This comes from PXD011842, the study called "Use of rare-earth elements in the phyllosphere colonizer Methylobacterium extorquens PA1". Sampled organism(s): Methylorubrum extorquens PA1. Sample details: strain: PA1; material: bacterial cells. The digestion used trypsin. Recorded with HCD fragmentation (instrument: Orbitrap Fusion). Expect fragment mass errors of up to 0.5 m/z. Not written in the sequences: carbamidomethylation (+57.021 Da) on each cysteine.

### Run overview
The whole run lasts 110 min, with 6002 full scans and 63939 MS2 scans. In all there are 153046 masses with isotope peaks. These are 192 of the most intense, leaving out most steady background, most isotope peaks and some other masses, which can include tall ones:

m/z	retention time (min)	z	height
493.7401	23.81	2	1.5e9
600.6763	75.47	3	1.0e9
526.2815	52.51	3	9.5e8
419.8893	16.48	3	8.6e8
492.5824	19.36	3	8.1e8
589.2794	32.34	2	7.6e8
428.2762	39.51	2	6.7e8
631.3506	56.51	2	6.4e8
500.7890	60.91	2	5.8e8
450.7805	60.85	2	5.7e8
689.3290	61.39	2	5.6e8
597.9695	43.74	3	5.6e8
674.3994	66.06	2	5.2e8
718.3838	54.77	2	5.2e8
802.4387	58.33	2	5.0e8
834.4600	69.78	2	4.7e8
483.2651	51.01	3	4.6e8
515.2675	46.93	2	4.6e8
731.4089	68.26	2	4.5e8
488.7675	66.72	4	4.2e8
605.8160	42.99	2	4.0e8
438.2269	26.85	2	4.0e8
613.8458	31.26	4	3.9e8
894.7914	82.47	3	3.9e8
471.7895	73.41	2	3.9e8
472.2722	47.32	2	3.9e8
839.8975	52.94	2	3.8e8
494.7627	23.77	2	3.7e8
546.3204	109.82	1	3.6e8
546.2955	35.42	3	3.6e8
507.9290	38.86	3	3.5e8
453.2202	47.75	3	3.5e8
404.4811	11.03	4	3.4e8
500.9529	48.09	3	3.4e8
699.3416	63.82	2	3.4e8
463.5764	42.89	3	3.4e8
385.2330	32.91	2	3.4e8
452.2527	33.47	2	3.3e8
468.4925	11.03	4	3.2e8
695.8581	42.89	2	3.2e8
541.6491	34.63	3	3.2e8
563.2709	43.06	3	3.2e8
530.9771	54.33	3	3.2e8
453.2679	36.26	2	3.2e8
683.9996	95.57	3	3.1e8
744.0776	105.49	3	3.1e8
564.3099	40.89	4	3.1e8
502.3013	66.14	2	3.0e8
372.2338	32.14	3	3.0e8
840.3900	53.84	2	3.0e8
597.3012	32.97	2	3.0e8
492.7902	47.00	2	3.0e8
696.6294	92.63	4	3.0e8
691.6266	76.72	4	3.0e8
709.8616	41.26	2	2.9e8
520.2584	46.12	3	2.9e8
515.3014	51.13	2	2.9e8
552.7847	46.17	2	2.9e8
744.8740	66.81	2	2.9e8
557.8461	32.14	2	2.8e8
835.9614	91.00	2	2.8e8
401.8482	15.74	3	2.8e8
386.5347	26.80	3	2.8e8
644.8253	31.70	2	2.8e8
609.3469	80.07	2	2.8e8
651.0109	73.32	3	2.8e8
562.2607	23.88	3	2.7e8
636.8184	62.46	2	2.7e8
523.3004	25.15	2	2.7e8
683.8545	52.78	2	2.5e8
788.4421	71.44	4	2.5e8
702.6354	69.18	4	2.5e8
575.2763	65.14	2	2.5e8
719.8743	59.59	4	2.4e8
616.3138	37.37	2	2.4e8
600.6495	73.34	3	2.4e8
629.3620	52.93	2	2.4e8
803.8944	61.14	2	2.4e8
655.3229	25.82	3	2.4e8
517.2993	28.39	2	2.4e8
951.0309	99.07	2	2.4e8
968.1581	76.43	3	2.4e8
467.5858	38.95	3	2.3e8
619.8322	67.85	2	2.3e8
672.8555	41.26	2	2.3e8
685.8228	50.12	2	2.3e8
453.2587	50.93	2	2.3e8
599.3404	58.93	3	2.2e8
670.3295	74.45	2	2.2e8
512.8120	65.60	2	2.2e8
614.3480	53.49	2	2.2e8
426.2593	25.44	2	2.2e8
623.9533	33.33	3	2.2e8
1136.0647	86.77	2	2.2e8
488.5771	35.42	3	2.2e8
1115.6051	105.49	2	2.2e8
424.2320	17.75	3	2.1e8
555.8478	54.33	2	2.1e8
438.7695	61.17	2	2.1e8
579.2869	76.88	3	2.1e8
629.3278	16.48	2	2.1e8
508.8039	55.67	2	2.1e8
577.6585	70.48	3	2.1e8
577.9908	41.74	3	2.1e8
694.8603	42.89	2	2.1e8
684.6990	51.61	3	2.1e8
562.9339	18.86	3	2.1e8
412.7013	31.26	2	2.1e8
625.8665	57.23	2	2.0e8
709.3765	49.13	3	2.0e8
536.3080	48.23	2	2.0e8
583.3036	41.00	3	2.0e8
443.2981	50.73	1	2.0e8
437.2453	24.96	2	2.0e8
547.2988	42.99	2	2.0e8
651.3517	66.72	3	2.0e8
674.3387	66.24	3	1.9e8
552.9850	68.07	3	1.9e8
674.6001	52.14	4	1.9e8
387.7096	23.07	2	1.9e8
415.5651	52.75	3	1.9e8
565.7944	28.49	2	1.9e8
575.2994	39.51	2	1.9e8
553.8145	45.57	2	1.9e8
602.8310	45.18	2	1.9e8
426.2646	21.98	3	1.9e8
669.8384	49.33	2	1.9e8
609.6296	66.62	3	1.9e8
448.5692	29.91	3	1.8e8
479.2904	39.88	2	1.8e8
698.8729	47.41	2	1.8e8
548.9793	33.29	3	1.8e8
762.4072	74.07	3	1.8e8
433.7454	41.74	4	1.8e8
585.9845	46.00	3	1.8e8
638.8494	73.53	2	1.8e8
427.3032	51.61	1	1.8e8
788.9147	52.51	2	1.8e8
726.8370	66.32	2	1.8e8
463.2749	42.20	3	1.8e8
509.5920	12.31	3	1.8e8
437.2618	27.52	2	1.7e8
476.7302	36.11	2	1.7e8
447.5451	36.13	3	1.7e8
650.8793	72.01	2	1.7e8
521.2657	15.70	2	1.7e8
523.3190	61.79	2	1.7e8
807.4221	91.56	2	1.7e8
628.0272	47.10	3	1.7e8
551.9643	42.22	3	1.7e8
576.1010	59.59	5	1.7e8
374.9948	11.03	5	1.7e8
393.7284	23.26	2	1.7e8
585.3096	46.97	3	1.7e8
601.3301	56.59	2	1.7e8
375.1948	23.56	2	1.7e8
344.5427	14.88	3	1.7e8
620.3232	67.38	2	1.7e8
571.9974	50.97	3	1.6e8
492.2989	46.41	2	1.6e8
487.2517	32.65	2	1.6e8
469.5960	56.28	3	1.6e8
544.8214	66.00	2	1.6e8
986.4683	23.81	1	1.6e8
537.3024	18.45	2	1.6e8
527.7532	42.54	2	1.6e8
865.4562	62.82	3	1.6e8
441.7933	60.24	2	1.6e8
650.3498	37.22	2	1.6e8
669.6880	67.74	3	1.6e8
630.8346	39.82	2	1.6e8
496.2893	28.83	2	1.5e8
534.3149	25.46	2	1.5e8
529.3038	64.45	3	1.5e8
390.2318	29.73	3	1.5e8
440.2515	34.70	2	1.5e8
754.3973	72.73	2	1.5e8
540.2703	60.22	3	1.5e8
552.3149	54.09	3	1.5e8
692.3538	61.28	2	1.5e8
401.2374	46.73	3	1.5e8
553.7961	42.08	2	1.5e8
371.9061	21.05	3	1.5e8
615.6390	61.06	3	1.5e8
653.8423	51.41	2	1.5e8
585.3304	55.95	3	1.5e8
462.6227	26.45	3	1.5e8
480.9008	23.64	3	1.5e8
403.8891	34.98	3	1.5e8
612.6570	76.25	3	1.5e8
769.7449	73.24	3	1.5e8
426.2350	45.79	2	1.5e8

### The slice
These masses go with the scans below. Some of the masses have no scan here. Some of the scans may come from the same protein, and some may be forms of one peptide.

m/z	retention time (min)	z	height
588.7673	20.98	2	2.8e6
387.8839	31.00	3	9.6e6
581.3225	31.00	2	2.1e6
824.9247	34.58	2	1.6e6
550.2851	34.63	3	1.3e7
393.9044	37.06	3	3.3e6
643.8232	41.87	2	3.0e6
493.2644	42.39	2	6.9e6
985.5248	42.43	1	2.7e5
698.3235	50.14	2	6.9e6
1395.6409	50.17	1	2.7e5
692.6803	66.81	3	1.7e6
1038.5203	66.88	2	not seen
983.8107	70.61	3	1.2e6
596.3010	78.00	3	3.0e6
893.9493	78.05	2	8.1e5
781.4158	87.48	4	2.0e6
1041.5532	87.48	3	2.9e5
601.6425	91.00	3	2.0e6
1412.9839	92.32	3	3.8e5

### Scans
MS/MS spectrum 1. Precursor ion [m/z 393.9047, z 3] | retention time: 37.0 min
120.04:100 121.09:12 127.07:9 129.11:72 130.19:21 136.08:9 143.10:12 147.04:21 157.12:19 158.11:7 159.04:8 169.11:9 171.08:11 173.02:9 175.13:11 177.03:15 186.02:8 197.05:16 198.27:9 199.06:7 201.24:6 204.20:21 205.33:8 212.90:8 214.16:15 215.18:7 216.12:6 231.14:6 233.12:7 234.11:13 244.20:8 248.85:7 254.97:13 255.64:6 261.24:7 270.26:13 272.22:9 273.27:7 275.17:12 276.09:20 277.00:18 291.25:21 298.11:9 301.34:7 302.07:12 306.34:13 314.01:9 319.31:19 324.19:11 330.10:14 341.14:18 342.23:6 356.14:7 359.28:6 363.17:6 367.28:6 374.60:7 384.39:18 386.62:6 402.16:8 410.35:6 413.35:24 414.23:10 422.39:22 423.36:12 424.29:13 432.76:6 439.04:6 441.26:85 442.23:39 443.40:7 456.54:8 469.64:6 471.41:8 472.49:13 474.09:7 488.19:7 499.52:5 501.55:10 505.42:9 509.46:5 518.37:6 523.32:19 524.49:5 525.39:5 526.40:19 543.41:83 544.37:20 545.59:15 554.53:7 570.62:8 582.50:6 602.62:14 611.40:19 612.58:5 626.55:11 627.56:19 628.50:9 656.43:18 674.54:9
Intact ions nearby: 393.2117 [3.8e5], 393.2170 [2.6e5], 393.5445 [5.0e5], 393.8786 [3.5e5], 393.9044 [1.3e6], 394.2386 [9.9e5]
Top hit: RLNGLGFFKK (confidence 99%)
Protein: Outer membrane protein assembly factor BamA (bamA, B7KZG8, Methylorubrum extorquens)
What each peak is: 120.04 (imm. F) | 129.11 (a1 or y1-H2O) | 147.04 (y1) | 270.26 (b2) | 275.17 (y2) | 306.34 (b6(2+)) | 314.01 (y5(2+)) | 384.39 (b3) | 422.39 (y3) | 441.26 (b4) | 611.40 (b6) | 612.58 (b6 M+1) | 626.55 (y5)

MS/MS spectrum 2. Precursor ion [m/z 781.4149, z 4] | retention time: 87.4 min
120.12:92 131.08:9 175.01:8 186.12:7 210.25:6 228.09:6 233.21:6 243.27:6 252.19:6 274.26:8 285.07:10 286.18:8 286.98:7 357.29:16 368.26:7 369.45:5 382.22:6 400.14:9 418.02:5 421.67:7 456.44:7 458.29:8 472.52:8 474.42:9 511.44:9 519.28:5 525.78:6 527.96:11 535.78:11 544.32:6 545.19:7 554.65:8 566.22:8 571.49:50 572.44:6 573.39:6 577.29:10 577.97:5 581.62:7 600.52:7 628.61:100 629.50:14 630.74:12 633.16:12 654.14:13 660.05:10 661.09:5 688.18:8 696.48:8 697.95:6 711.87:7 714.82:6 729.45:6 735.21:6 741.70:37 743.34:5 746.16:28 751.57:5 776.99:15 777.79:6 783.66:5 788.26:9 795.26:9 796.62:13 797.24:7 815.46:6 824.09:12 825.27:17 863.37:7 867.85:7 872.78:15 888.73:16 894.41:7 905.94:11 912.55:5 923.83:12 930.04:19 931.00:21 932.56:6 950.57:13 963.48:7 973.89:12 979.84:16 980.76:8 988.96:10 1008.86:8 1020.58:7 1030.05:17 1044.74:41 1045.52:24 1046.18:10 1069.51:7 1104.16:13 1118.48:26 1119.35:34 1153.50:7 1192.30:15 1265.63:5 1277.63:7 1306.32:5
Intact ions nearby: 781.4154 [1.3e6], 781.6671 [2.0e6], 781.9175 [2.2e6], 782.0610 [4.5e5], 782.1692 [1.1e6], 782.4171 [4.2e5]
Top hit: LQGGHVSNLDDQPLRITDQFFLGPSLVR (confidence 99%)
Protein: Outer membrane protein assembly factor BamA (bamA, B7KZG8, Methylorubrum extorquens)
What each peak is: 120.12 (imm. F) | 274.26 (y2) | 456.44 (y4-H2O) | 474.42 (y4) | 511.44 (b10(2+)) | 571.49 (y5) | 572.44 (y5 M+1) | 628.61 (y6) | 629.50 (y6 M+1) | 633.16 (b12(2+)) | 741.70 (y7) | 746.16 (b20(3+)) | 825.27 (y14(2+)) | 872.78 (b16(2+) or y15-H2O(2+)) | 888.73 (y8) | 930.04 (y16(2+)) | 1044.74 (b19(2+)) | 1118.48 (b20(2+))

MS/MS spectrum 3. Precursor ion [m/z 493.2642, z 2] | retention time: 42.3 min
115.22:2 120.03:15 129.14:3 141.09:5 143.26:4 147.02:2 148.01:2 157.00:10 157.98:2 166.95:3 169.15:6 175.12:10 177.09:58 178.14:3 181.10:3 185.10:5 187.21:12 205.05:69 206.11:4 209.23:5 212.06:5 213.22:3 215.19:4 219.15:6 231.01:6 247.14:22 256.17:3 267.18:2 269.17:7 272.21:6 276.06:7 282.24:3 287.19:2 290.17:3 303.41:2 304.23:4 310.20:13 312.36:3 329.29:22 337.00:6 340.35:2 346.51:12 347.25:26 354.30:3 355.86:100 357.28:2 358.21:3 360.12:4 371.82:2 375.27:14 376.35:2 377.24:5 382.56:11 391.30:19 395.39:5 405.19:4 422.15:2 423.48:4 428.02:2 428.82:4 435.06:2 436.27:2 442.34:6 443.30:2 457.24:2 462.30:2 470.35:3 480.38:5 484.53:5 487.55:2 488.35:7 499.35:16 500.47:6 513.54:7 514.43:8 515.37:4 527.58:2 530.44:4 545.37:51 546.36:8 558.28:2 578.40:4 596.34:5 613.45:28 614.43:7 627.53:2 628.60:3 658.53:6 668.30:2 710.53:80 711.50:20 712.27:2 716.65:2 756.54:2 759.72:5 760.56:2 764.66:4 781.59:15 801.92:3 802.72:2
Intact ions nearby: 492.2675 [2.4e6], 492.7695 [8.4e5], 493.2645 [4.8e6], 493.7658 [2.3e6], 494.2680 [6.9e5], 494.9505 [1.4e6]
Top hit: GFAPNGLGPR (confidence 99%)
Protein: Outer membrane protein assembly factor BamA (bamA, B7KZG8, Methylorubrum extorquens)
What each peak is: 120.03 (imm. F) | 175.12 (y1) | 177.09 (a2) | 187.21 (b2-H2O) | 205.05 (b2) | 272.21 (y2) | 329.29 (y3) | 355.86 (y7(2+)) | 391.30 (y8(2+)) | 442.34 (y4) | 443.30 (y4 M+1) | 470.35 (b5-NH3) | 499.35 (y5) | 500.47 (y5 M+1) | 613.45 (y6) | 614.43 (y6 M+1) | 710.53 (y7) | 711.50 (y7 M+1) | 781.59 (y8)

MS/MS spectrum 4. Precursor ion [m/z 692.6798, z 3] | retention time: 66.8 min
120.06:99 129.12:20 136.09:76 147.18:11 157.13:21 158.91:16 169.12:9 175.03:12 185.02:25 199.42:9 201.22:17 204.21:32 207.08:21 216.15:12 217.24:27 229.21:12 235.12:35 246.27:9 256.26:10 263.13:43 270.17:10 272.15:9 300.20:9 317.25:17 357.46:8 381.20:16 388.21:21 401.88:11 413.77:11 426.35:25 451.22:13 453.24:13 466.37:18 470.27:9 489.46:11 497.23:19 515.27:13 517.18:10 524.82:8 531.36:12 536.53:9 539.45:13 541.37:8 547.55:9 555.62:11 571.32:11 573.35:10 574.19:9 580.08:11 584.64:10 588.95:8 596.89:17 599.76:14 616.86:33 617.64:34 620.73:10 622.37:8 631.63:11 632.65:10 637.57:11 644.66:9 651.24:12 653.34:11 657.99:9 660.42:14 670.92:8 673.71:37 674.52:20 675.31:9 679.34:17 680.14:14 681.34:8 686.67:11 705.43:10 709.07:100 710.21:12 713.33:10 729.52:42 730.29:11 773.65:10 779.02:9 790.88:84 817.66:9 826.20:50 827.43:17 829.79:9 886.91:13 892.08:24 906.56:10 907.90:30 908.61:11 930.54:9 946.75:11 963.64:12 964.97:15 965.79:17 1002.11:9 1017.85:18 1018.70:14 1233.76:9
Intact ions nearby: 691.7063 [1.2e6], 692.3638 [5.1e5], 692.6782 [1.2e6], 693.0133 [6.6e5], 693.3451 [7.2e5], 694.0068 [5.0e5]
Top hit: FDYAYALSKDEGVQTALGK (confidence 99%)
Protein: Outer membrane protein assembly factor BamA (bamA, B7KZG8, Methylorubrum extorquens)
What each peak is: 120.06 (imm. F) | 136.09 (imm. Y) | 147.18 (y1) | 204.21 (y2) | 235.12 (a2) | 263.13 (b2) | 317.25 (y3) | 388.21 (y4) | 426.35 (b3) | 489.46 (y5) | 497.23 (b4) | 573.35 (y11(2+)) | 616.86 (y12(2+)) | 660.42 (b5) | 673.71 (y13(2+)) | 709.07 (y14(2+)) | 713.33 (b6-H2O) | 773.65 (y8) | 790.88 (y15(2+)) | 826.20 (y16(2+)) | 964.97 (y18(2+))

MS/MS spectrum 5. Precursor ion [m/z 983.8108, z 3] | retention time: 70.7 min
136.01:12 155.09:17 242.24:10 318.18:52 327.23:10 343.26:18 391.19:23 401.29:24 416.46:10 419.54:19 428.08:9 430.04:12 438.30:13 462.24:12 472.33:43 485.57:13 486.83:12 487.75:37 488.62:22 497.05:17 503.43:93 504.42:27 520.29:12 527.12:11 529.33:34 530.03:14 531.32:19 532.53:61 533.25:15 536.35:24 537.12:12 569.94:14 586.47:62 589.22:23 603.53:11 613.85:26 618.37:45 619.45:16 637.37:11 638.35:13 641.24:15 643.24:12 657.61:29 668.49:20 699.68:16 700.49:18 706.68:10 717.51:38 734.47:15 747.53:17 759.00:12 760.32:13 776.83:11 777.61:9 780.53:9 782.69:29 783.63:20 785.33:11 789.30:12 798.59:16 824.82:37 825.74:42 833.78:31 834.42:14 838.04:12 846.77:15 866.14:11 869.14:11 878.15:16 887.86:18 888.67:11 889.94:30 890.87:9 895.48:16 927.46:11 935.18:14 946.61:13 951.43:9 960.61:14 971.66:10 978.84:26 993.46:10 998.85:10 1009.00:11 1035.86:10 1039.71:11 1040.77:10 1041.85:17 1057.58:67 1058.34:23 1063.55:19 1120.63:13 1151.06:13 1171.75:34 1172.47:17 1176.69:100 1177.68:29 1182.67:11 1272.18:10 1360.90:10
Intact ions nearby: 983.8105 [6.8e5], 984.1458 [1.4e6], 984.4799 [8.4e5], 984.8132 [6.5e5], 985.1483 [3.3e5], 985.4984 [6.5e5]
Top hit: RPYNDCSVAIPGYTAINPAGTIDPSSGR (confidence 99%)
Protein: Outer membrane protein assembly factor BamA (bamA, B7KZG8, Methylorubrum extorquens)
What each peak is: 497.05 (b8(2+)) | 503.43 (y5) | 504.42 (y5 M+1) | 529.33 (y11(2+)) | 531.32 (b4) | 532.53 (b9(2+)) | 586.47 (y12(2+)) | 618.37 (y6) | 619.45 (y6 M+1) | 747.53 (b13(2+)) | 833.78 (b15(2+)) | 887.86 (y18(2+)) | 889.94 (b16(2+)) | 960.61 (y10) | 1057.58 (y11) | 1063.55 (b9) | 1171.75 (y12) | 1176.69 (b10) | 1177.68 (b10 M+1)

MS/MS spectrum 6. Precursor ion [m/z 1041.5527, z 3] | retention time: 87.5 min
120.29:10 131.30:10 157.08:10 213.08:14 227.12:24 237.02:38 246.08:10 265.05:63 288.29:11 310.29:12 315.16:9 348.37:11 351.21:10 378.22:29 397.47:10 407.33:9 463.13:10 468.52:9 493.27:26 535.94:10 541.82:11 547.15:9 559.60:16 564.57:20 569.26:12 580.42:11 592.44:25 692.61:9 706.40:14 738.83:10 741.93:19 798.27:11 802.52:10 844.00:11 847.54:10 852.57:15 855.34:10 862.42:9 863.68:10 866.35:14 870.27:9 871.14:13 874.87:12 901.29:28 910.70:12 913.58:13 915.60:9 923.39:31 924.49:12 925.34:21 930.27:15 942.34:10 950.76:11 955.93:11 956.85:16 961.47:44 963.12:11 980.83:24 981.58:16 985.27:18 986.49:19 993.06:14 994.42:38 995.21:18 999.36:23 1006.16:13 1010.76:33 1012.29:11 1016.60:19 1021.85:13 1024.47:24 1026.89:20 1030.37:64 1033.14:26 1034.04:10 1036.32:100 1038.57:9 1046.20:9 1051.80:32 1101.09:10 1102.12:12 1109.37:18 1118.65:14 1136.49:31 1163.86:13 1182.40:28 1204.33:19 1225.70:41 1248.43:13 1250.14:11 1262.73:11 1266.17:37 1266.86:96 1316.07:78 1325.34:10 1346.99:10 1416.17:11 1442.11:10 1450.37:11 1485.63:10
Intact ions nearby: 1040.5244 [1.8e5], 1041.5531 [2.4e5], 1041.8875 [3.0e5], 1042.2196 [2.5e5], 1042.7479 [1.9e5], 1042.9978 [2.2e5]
Top hit: LQGGHVSNLDDQPLRITDQFFLGPSLVR (confidence 90%)
Protein: Outer membrane protein assembly factor BamA (bamA, B7KZG8, Methylorubrum extorquens)
What each peak is: 120.29 (imm. F) | 157.08 (y1-H2O) | 397.47 (b8(2+)) | 493.27 (b5) | 592.44 (b6) | 923.39 (b17(2+) or y24(3+)) | 930.27 (y16(2+)) | 961.47 (y26(3+)) | 980.83 (b18(2+)) | 994.42 (y17(2+)) | 1051.80 (y18(2+)) | 1109.37 (y19(2+) or b20-H2O(2+)) | 1136.49 (b11) | 1163.86 (y10) | 1248.43 (b22(2+)) | 1266.17 (y22(2+)) | 1316.07 (y23(2+)) | 1325.34 (b24(2+))

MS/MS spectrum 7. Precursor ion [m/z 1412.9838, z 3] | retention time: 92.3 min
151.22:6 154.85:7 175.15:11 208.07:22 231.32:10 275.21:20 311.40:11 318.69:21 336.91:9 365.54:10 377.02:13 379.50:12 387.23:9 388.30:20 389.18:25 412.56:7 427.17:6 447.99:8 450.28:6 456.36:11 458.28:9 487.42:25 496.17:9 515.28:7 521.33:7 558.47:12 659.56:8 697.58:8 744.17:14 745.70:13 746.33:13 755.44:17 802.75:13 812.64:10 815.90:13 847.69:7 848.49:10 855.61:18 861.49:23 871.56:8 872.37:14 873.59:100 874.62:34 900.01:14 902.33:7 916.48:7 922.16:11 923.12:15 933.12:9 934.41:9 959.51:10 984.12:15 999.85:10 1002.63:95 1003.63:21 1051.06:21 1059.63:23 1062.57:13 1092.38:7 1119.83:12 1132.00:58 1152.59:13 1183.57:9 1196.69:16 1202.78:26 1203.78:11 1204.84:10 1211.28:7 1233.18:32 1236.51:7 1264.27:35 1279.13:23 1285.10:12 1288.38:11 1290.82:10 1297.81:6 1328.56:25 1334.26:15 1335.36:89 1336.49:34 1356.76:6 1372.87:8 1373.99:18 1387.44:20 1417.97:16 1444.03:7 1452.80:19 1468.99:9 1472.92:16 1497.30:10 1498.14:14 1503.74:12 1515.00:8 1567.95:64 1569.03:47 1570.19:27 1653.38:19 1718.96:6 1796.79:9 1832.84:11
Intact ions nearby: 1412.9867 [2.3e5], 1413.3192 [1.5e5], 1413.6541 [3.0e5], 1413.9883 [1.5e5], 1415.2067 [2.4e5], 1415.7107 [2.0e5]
Top hit: NFDVNRDGFINGFAPGSGCNYTNFGAGAITVEPECVNVR with an M+1 precursor (confidence 70%) or NFDVNRDGFIN(deam)GFAPGSGCNYTNFGAGAITVEPECVNVR (confidence 15%)
Either deamidation, or the instrument picked a heavier isotope.
Protein: Outer membrane protein assembly factor BamA (bamA, B7KZG8, Methylorubrum extorquens)
What each peak is (top candidate): 175.15 (y1) | 388.30 (y3) | 458.28 (b4-H2O) | 487.42 (y4) | 855.61 (y7-H2O) | 861.49 (b7) | 873.59 (y7) | 874.62 (y7 M+1) | 1002.63 (y8) | 1003.63 (y8 M+1) | 1202.78 (y10 or b22(2+)) | 1297.81 (y11-H2O) | 1335.36 (y25(2+)) | 1472.92 (y28(2+)) | 1515.00 (y14) | 1567.95 (b14) | 1569.03 (b14 M+1) | 1718.96 (y16)

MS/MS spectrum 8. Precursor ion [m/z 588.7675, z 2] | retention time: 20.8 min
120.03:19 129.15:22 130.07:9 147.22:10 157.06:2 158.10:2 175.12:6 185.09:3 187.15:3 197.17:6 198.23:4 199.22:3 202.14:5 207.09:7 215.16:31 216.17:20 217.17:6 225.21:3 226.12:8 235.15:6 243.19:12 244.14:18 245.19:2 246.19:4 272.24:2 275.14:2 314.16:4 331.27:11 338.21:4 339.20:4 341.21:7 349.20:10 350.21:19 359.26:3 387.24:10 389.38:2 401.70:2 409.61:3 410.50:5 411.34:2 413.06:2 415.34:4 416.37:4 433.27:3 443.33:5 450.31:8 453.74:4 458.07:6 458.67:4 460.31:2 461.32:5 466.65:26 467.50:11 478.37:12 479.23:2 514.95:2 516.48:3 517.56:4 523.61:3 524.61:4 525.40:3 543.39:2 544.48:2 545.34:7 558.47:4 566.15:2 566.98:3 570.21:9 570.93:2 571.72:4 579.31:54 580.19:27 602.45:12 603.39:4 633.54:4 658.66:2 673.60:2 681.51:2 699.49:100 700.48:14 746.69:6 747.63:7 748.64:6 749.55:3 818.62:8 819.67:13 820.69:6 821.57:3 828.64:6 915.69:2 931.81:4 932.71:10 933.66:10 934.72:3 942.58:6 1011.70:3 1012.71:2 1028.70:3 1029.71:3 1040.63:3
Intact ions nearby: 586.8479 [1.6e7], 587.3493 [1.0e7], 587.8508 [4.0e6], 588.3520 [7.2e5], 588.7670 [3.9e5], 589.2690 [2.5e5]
Top hit: FSNEPGSAPDR (confidence 99%)
Protein: Outer membrane protein assembly factor BamA (bamA, B7KZG8, Methylorubrum extorquens)
What each peak is: 175.12 (y1) | 235.15 (b2) | 272.24 (y2-H2O) | 331.27 (b3-H2O) | 349.20 (b3) | 350.21 (y7(2+)) | 387.24 (y3) | 450.31 (a4) | 460.31 (b4-H2O) | 461.32 (b4-NH3) | 478.37 (b4) | 479.23 (b4 M+1) | 545.34 (y5) | 579.31 (prec-H2O(2+)) | 602.45 (y6) | 603.39 (y6 M+1) | 681.51 (y7-H2O) | 699.49 (y7) | 700.48 (y7 M+1) | 828.64 (y8) | 942.58 (y9) | 1029.71 (y10)

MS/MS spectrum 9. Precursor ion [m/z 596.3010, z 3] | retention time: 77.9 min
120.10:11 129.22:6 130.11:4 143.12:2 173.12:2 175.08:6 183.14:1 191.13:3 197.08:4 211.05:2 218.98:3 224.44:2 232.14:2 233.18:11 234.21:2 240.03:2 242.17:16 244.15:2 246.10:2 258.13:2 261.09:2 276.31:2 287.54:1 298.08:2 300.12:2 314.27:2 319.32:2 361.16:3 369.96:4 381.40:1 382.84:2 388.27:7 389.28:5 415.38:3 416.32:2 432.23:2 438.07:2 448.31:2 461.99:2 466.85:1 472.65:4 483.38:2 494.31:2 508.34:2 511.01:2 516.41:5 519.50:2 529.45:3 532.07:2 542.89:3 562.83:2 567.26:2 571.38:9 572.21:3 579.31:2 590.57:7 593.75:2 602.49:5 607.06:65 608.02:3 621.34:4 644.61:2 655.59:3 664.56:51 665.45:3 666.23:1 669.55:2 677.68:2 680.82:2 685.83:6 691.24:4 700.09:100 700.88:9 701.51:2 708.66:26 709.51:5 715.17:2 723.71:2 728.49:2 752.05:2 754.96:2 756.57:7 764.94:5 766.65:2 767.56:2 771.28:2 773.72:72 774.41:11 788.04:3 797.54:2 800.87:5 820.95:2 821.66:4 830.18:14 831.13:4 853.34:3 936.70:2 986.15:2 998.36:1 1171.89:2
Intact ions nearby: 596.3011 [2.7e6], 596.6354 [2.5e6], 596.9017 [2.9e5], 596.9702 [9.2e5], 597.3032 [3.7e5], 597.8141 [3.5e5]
Top hit: GALFADAGTLFGYDGRR (confidence 99%)
Protein: Outer membrane protein assembly factor BamA (bamA, B7KZG8, Methylorubrum extorquens)
What each peak is: 120.10 (imm. F) | 129.22 (b2) | 175.08 (y1) | 242.17 (b3) | 388.27 (y3) | 432.23 (a5) | 542.89 (y9(2+)) | 571.38 (y10(2+)) | 607.06 (y11(2+)) | 664.56 (y12(2+)) | 700.09 (y13(2+)) | 773.72 (y14(2+)) | 830.18 (y15(2+))

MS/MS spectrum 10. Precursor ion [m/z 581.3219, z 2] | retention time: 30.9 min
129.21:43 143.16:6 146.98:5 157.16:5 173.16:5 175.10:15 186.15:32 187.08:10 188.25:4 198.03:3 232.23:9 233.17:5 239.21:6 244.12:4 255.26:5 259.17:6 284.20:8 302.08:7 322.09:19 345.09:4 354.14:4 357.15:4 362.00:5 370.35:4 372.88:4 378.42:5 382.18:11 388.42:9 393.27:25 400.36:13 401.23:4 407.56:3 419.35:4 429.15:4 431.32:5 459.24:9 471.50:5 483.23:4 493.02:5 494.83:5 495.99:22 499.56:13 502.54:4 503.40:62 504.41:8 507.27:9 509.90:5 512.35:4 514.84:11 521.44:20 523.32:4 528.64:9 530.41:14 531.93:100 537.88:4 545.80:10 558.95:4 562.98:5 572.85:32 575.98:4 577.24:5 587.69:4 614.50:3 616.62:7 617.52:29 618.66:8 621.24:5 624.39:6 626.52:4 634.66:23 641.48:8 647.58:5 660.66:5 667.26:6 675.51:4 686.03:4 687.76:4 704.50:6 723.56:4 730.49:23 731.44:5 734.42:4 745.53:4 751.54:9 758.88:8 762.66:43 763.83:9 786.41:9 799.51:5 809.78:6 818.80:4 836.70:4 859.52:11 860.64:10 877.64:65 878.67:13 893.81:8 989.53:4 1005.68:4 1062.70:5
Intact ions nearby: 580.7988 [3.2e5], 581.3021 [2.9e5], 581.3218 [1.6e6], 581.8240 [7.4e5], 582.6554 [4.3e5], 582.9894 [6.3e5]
Top hit: VGKDQLQAFR (confidence 99%)
Protein: Outer membrane protein assembly factor BamA (bamA, B7KZG8, Methylorubrum extorquens)
What each peak is: 129.21 (a2) | 175.10 (y1) | 322.09 (y2) | 382.18 (y6(2+) or b4-H2O) | 393.27 (y3) | 400.36 (b4) | 401.23 (b4 M+1) | 503.40 (y4-H2O or y8(2+)) | 521.44 (y4) | 528.64 (b5) | 531.93 (y9(2+)) | 617.52 (y5-NH3) | 618.66 (y5-NH3 M+1) | 624.39 (b6-NH3) | 634.66 (y5) | 641.48 (b6) | 745.53 (y6-NH3) | 751.54 (b7-H2O) | 762.66 (y6) | 763.83 (y6 M+1) | 859.52 (y7-H2O) | 877.64 (y7) | 878.67 (y7 M+1) | 1005.68 (y8) | 1062.70 (y9)

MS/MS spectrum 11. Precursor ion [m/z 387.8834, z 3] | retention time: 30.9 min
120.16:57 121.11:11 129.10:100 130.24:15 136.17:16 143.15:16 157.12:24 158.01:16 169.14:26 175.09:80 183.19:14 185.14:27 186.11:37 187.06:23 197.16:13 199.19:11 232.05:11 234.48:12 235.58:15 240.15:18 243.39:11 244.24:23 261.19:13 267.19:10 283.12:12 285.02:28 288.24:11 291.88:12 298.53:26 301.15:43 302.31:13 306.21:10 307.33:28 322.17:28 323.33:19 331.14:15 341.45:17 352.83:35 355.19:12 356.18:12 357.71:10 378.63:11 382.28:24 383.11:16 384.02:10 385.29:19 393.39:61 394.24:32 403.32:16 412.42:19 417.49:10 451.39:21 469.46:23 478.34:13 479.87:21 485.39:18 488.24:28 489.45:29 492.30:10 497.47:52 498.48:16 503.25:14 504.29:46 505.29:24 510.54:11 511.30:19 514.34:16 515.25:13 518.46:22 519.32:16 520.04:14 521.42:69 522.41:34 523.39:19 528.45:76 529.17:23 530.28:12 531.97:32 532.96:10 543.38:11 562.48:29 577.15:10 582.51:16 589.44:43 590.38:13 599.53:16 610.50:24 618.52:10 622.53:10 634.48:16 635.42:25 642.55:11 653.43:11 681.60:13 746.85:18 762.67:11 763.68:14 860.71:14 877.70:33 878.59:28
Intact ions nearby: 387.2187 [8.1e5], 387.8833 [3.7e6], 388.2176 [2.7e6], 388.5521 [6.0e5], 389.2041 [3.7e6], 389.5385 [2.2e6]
Same neutral mass as scan 10, at another charge and at about the same time. Shared peaks include scan 10's y1, y2, y3, y4, y5, y6, y7 and y9(2+).
Top hit: VGKDQLQAFR (confidence 99%)
Protein: Outer membrane protein assembly factor BamA (bamA, B7KZG8, Methylorubrum extorquens)
What each peak is: 120.16 (imm. F) | 129.10 (a2) | 157.12 (b2) | 175.09 (y1) | 322.17 (y2) | 385.29 (b7(2+)) | 393.39 (y3) | 521.42 (y4) | 528.45 (b5) | 531.97 (y9(2+)) | 634.48 (y5) | 762.67 (y6) | 877.70 (y7)

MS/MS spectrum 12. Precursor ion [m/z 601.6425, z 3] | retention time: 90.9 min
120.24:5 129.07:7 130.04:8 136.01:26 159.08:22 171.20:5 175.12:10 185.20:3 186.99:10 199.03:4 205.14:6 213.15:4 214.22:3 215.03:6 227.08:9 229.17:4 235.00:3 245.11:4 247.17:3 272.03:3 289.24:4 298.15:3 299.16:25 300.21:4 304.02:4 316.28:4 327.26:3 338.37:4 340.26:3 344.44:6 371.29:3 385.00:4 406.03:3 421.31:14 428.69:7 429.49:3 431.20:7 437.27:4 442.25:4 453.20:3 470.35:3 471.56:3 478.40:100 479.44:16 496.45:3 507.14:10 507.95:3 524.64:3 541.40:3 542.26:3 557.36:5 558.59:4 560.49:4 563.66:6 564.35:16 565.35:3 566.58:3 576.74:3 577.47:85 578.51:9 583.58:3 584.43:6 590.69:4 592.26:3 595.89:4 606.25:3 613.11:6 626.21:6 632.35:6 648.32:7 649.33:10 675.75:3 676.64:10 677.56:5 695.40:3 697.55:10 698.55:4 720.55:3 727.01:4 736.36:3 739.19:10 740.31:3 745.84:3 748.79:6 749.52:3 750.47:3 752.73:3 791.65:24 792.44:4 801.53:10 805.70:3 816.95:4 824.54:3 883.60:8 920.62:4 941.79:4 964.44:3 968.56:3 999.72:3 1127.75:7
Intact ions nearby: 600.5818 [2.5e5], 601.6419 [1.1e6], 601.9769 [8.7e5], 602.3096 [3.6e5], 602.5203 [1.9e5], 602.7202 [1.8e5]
Top hit: YYKELWEDVVGFVR (confidence 99%)
Protein: Outer membrane protein assembly factor BamA (bamA, B7KZG8, Methylorubrum extorquens)
What each peak is: 120.24 (imm. F) | 159.08 (imm. W) | 175.12 (y1) | 299.16 (a2) | 327.26 (b2) | 421.31 (y3) | 478.40 (y4) | 479.44 (y4 M+1) | 507.14 (b7(2+)) | 564.35 (b8(2+)) | 577.47 (y5) | 578.51 (y5 M+1) | 584.43 (b4) | 676.64 (y6) | 677.56 (y6 M+1) | 697.55 (b5) | 698.55 (b5 M+1) | 739.19 (y12(2+)) | 791.65 (y7) | 883.60 (b6) | 920.62 (y8) | 1127.75 (b8)

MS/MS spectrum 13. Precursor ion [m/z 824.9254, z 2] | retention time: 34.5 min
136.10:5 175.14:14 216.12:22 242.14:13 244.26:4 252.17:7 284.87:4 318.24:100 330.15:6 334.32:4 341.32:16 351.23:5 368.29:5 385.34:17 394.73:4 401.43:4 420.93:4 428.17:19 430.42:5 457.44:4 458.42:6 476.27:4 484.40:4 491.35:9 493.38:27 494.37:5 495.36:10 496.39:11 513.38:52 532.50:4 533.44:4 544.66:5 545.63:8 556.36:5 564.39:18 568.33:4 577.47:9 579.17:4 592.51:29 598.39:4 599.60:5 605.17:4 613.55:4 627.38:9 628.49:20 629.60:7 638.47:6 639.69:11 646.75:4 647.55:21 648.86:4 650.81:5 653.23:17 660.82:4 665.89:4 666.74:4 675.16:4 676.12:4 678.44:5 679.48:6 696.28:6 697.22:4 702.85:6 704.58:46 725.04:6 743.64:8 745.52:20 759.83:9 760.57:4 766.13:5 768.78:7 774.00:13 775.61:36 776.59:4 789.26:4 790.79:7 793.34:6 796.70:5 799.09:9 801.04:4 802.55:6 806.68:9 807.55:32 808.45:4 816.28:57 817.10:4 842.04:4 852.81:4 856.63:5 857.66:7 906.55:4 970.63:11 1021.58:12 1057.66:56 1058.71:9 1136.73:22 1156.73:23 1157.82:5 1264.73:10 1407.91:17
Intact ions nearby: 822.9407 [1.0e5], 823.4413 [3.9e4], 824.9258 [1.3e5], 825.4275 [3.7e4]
Against scan 6, the neutral mass is about 1473.80 Da lighter. Shared peaks include that scan's b5, b6 and b11.
Top hit: LQGGHVSNLDDQPLR (confidence 99%)
Protein: Outer membrane protein assembly factor BamA (bamA, B7KZG8, Methylorubrum extorquens)
What each peak is: 175.14 (y1) | 242.14 (b2) | 368.29 (y3-NH3) | 385.34 (y3) | 476.27 (b5-NH3) | 493.38 (b5) | 494.37 (b5 M+1) | 495.36 (y4-H2O) | 496.39 (y4-NH3) | 513.38 (y4) | 564.39 (a6) | 592.51 (b6) | 628.49 (y5) | 629.60 (y5 M+1) | 647.55 (y11(2+)) | 679.48 (b7) | 704.58 (y13(2+)) | 743.64 (y6) | 775.61 (b8-H2O) | 816.28 (prec-H2O(2+)) | 856.63 (y7) | 906.55 (b9) | 970.63 (y8) | 1021.58 (b10) | 1057.66 (y9) | 1058.71 (y9 M+1) | 1136.73 (b11) | 1156.73 (y10) | 1157.82 (y10 M+1) | 1264.73 (b12) | 1407.91 (y13)

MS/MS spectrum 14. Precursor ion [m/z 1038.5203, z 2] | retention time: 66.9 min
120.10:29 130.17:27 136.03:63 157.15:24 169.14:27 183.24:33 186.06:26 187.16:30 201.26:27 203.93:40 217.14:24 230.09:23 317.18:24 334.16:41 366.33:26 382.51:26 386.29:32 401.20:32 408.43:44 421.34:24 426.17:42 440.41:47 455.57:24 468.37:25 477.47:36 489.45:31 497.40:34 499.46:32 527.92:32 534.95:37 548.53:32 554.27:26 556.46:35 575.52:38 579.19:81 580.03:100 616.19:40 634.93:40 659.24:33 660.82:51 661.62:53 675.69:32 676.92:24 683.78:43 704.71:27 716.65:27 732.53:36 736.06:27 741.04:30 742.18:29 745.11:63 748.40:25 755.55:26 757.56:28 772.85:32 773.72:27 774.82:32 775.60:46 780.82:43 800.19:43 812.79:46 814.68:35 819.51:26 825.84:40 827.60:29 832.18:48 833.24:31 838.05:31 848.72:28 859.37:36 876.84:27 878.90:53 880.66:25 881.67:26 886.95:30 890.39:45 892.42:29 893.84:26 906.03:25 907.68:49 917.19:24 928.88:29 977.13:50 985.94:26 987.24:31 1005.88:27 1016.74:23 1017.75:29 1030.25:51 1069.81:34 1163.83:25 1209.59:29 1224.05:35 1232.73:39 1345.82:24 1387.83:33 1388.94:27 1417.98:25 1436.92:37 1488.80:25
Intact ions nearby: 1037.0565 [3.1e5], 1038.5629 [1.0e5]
Same neutral mass as scan 4, in a different charge state and at about the same time. Shared peaks include scan 4's b3, b4, y2, y3 and y5.
Top hit: FDYAYALSKDEGVQTALGK (confidence 99%)
Protein: Outer membrane protein assembly factor BamA (bamA, B7KZG8, Methylorubrum extorquens)
What each peak is: 130.17 (y1-NH3) | 136.03 (imm. Y) | 186.06 (y2-H2O) | 203.93 (y2) | 317.18 (y3) | 426.17 (b3) | 489.45 (y5) | 497.40 (b4) | 716.65 (y7) | 880.66 (b16(2+)) | 907.68 (y17(2+)) | 1017.75 (y10) | 1232.73 (y12) | 1345.82 (y13)

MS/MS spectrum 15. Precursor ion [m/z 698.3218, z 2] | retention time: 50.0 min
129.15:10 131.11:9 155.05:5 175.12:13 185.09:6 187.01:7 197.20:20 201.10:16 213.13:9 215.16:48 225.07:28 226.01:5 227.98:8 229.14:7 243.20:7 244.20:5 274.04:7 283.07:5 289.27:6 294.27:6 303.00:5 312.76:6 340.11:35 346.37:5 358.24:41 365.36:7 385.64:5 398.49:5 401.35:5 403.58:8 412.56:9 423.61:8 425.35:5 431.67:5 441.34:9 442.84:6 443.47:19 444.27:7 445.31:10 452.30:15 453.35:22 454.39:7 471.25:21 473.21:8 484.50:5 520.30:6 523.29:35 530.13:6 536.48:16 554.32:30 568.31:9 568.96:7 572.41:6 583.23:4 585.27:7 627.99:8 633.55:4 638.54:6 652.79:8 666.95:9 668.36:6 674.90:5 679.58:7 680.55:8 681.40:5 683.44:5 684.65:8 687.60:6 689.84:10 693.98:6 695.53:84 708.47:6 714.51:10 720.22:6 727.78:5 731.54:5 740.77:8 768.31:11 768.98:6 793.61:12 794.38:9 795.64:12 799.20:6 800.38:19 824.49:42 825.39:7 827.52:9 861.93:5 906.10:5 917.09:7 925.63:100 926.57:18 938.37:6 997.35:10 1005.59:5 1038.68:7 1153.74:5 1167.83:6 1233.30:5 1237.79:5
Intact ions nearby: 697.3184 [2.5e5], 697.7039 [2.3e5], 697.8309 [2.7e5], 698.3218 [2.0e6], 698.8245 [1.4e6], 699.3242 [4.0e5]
Top hit: ELDLTEGDAYNR (confidence 99%)
Protein: Outer membrane protein assembly factor BamA (bamA, B7KZG8, Methylorubrum extorquens)
What each peak is: 175.12 (y1) | 215.16 (a2) | 225.07 (b2-H2O) | 243.20 (b2) | 289.27 (y2) | 340.11 (b3-H2O) | 358.24 (b3) | 452.30 (y3) | 453.35 (b4-H2O) | 454.39 (b4-H2O M+1) | 471.25 (b4) | 523.29 (y4) | 554.32 (b5-H2O) | 572.41 (b5) | 638.54 (y5) | 683.44 (b6-H2O) | 695.53 (y6) | 824.49 (y7) | 825.39 (y7 M+1) | 925.63 (y8) | 1038.68 (y9)

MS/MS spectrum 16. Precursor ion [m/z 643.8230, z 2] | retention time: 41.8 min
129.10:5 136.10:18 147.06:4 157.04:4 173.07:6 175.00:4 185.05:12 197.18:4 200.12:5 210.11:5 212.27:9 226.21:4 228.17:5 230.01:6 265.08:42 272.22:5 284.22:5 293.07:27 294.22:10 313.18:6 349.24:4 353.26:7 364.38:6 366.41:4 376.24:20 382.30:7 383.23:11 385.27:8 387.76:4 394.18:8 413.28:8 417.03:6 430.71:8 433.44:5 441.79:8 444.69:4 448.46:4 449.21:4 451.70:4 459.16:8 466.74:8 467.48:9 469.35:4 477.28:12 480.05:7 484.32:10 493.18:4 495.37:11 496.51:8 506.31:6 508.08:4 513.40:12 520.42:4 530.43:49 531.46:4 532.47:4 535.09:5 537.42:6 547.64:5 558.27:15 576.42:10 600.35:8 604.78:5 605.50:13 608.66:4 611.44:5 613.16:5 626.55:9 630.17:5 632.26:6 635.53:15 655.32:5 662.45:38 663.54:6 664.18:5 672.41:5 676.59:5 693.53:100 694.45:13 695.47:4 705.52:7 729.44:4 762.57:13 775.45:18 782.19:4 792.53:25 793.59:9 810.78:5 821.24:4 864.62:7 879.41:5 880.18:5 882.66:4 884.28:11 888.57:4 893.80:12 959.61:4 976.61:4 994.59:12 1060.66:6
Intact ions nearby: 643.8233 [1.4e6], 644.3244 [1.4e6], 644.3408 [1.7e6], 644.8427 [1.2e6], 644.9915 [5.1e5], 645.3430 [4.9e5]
Top hit: YETTVYGGQLR (confidence 99%)
Protein: Outer membrane protein assembly factor BamA (bamA, B7KZG8, Methylorubrum extorquens)
What each peak is: 265.08 (a2) | 293.07 (b2) | 366.41 (a3) | 376.24 (b3-H2O) | 394.18 (b3) | 477.28 (b4-H2O) | 495.37 (b4) | 513.40 (y5-NH3) | 530.43 (y5) | 531.46 (y5 M+1) | 576.42 (b5-H2O) | 693.53 (y6) | 694.45 (y6 M+1) | 775.45 (y7-NH3) | 792.53 (y7) | 793.59 (y7 M+1) | 893.80 (y8) | 976.61 (y9-H2O) | 994.59 (y9)

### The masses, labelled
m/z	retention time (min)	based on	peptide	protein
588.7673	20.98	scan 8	FSNEPGSAPDR	bamA
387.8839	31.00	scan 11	VGKDQLQAFR	bamA
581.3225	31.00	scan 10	VGKDQLQAFR	bamA
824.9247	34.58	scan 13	LQGGHVSNLDDQPLR	bamA
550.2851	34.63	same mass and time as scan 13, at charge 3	LQGGHVSNLDDQPLR	bamA
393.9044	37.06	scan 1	RLNGLGFFKK	bamA
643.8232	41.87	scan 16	YETTVYGGQLR	bamA
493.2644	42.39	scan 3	GFAPNGLGPR	bamA
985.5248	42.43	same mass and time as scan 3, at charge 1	GFAPNGLGPR	bamA
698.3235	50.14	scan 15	ELDLTEGDAYNR	bamA
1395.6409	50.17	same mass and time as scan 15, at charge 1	ELDLTEGDAYNR	bamA
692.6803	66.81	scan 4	FDYAYALSKDEGVQTALGK	bamA
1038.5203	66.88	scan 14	FDYAYALSKDEGVQTALGK	bamA
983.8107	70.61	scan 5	RPYNDCSVAIPGYTAINPAGTIDPSSGR	bamA
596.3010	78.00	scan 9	GALFADAGTLFGYDGRR	bamA
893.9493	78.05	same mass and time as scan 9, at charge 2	GALFADAGTLFGYDGRR	bamA
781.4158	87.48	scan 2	LQGGHVSNLDDQPLRITDQFFLGPSLVR	bamA
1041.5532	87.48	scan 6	LQGGHVSNLDDQPLRITDQFFLGPSLVR	bamA
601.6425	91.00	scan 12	YYKELWEDVVGFVR	bamA
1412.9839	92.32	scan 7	NFDVNRDGFINGFAPGSGCNYTNFGAGAITVEPECVNVR with an M+1 precursor (uncertain)	bamA

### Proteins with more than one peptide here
- Scans 1, 2, 3, 4, 5, 6, 7, 8, 9, 10, 11, 12, 13, 14, 15 and 16: 13 peptides of Outer membrane protein assembly factor BamA (bamA, B7KZG8, Methylorubrum extorquens). These scans cover residues 372-383, 392-401, 404-414, 505-515, 545-572, 650-701, 740-795 and 819-847 of its 854 residues.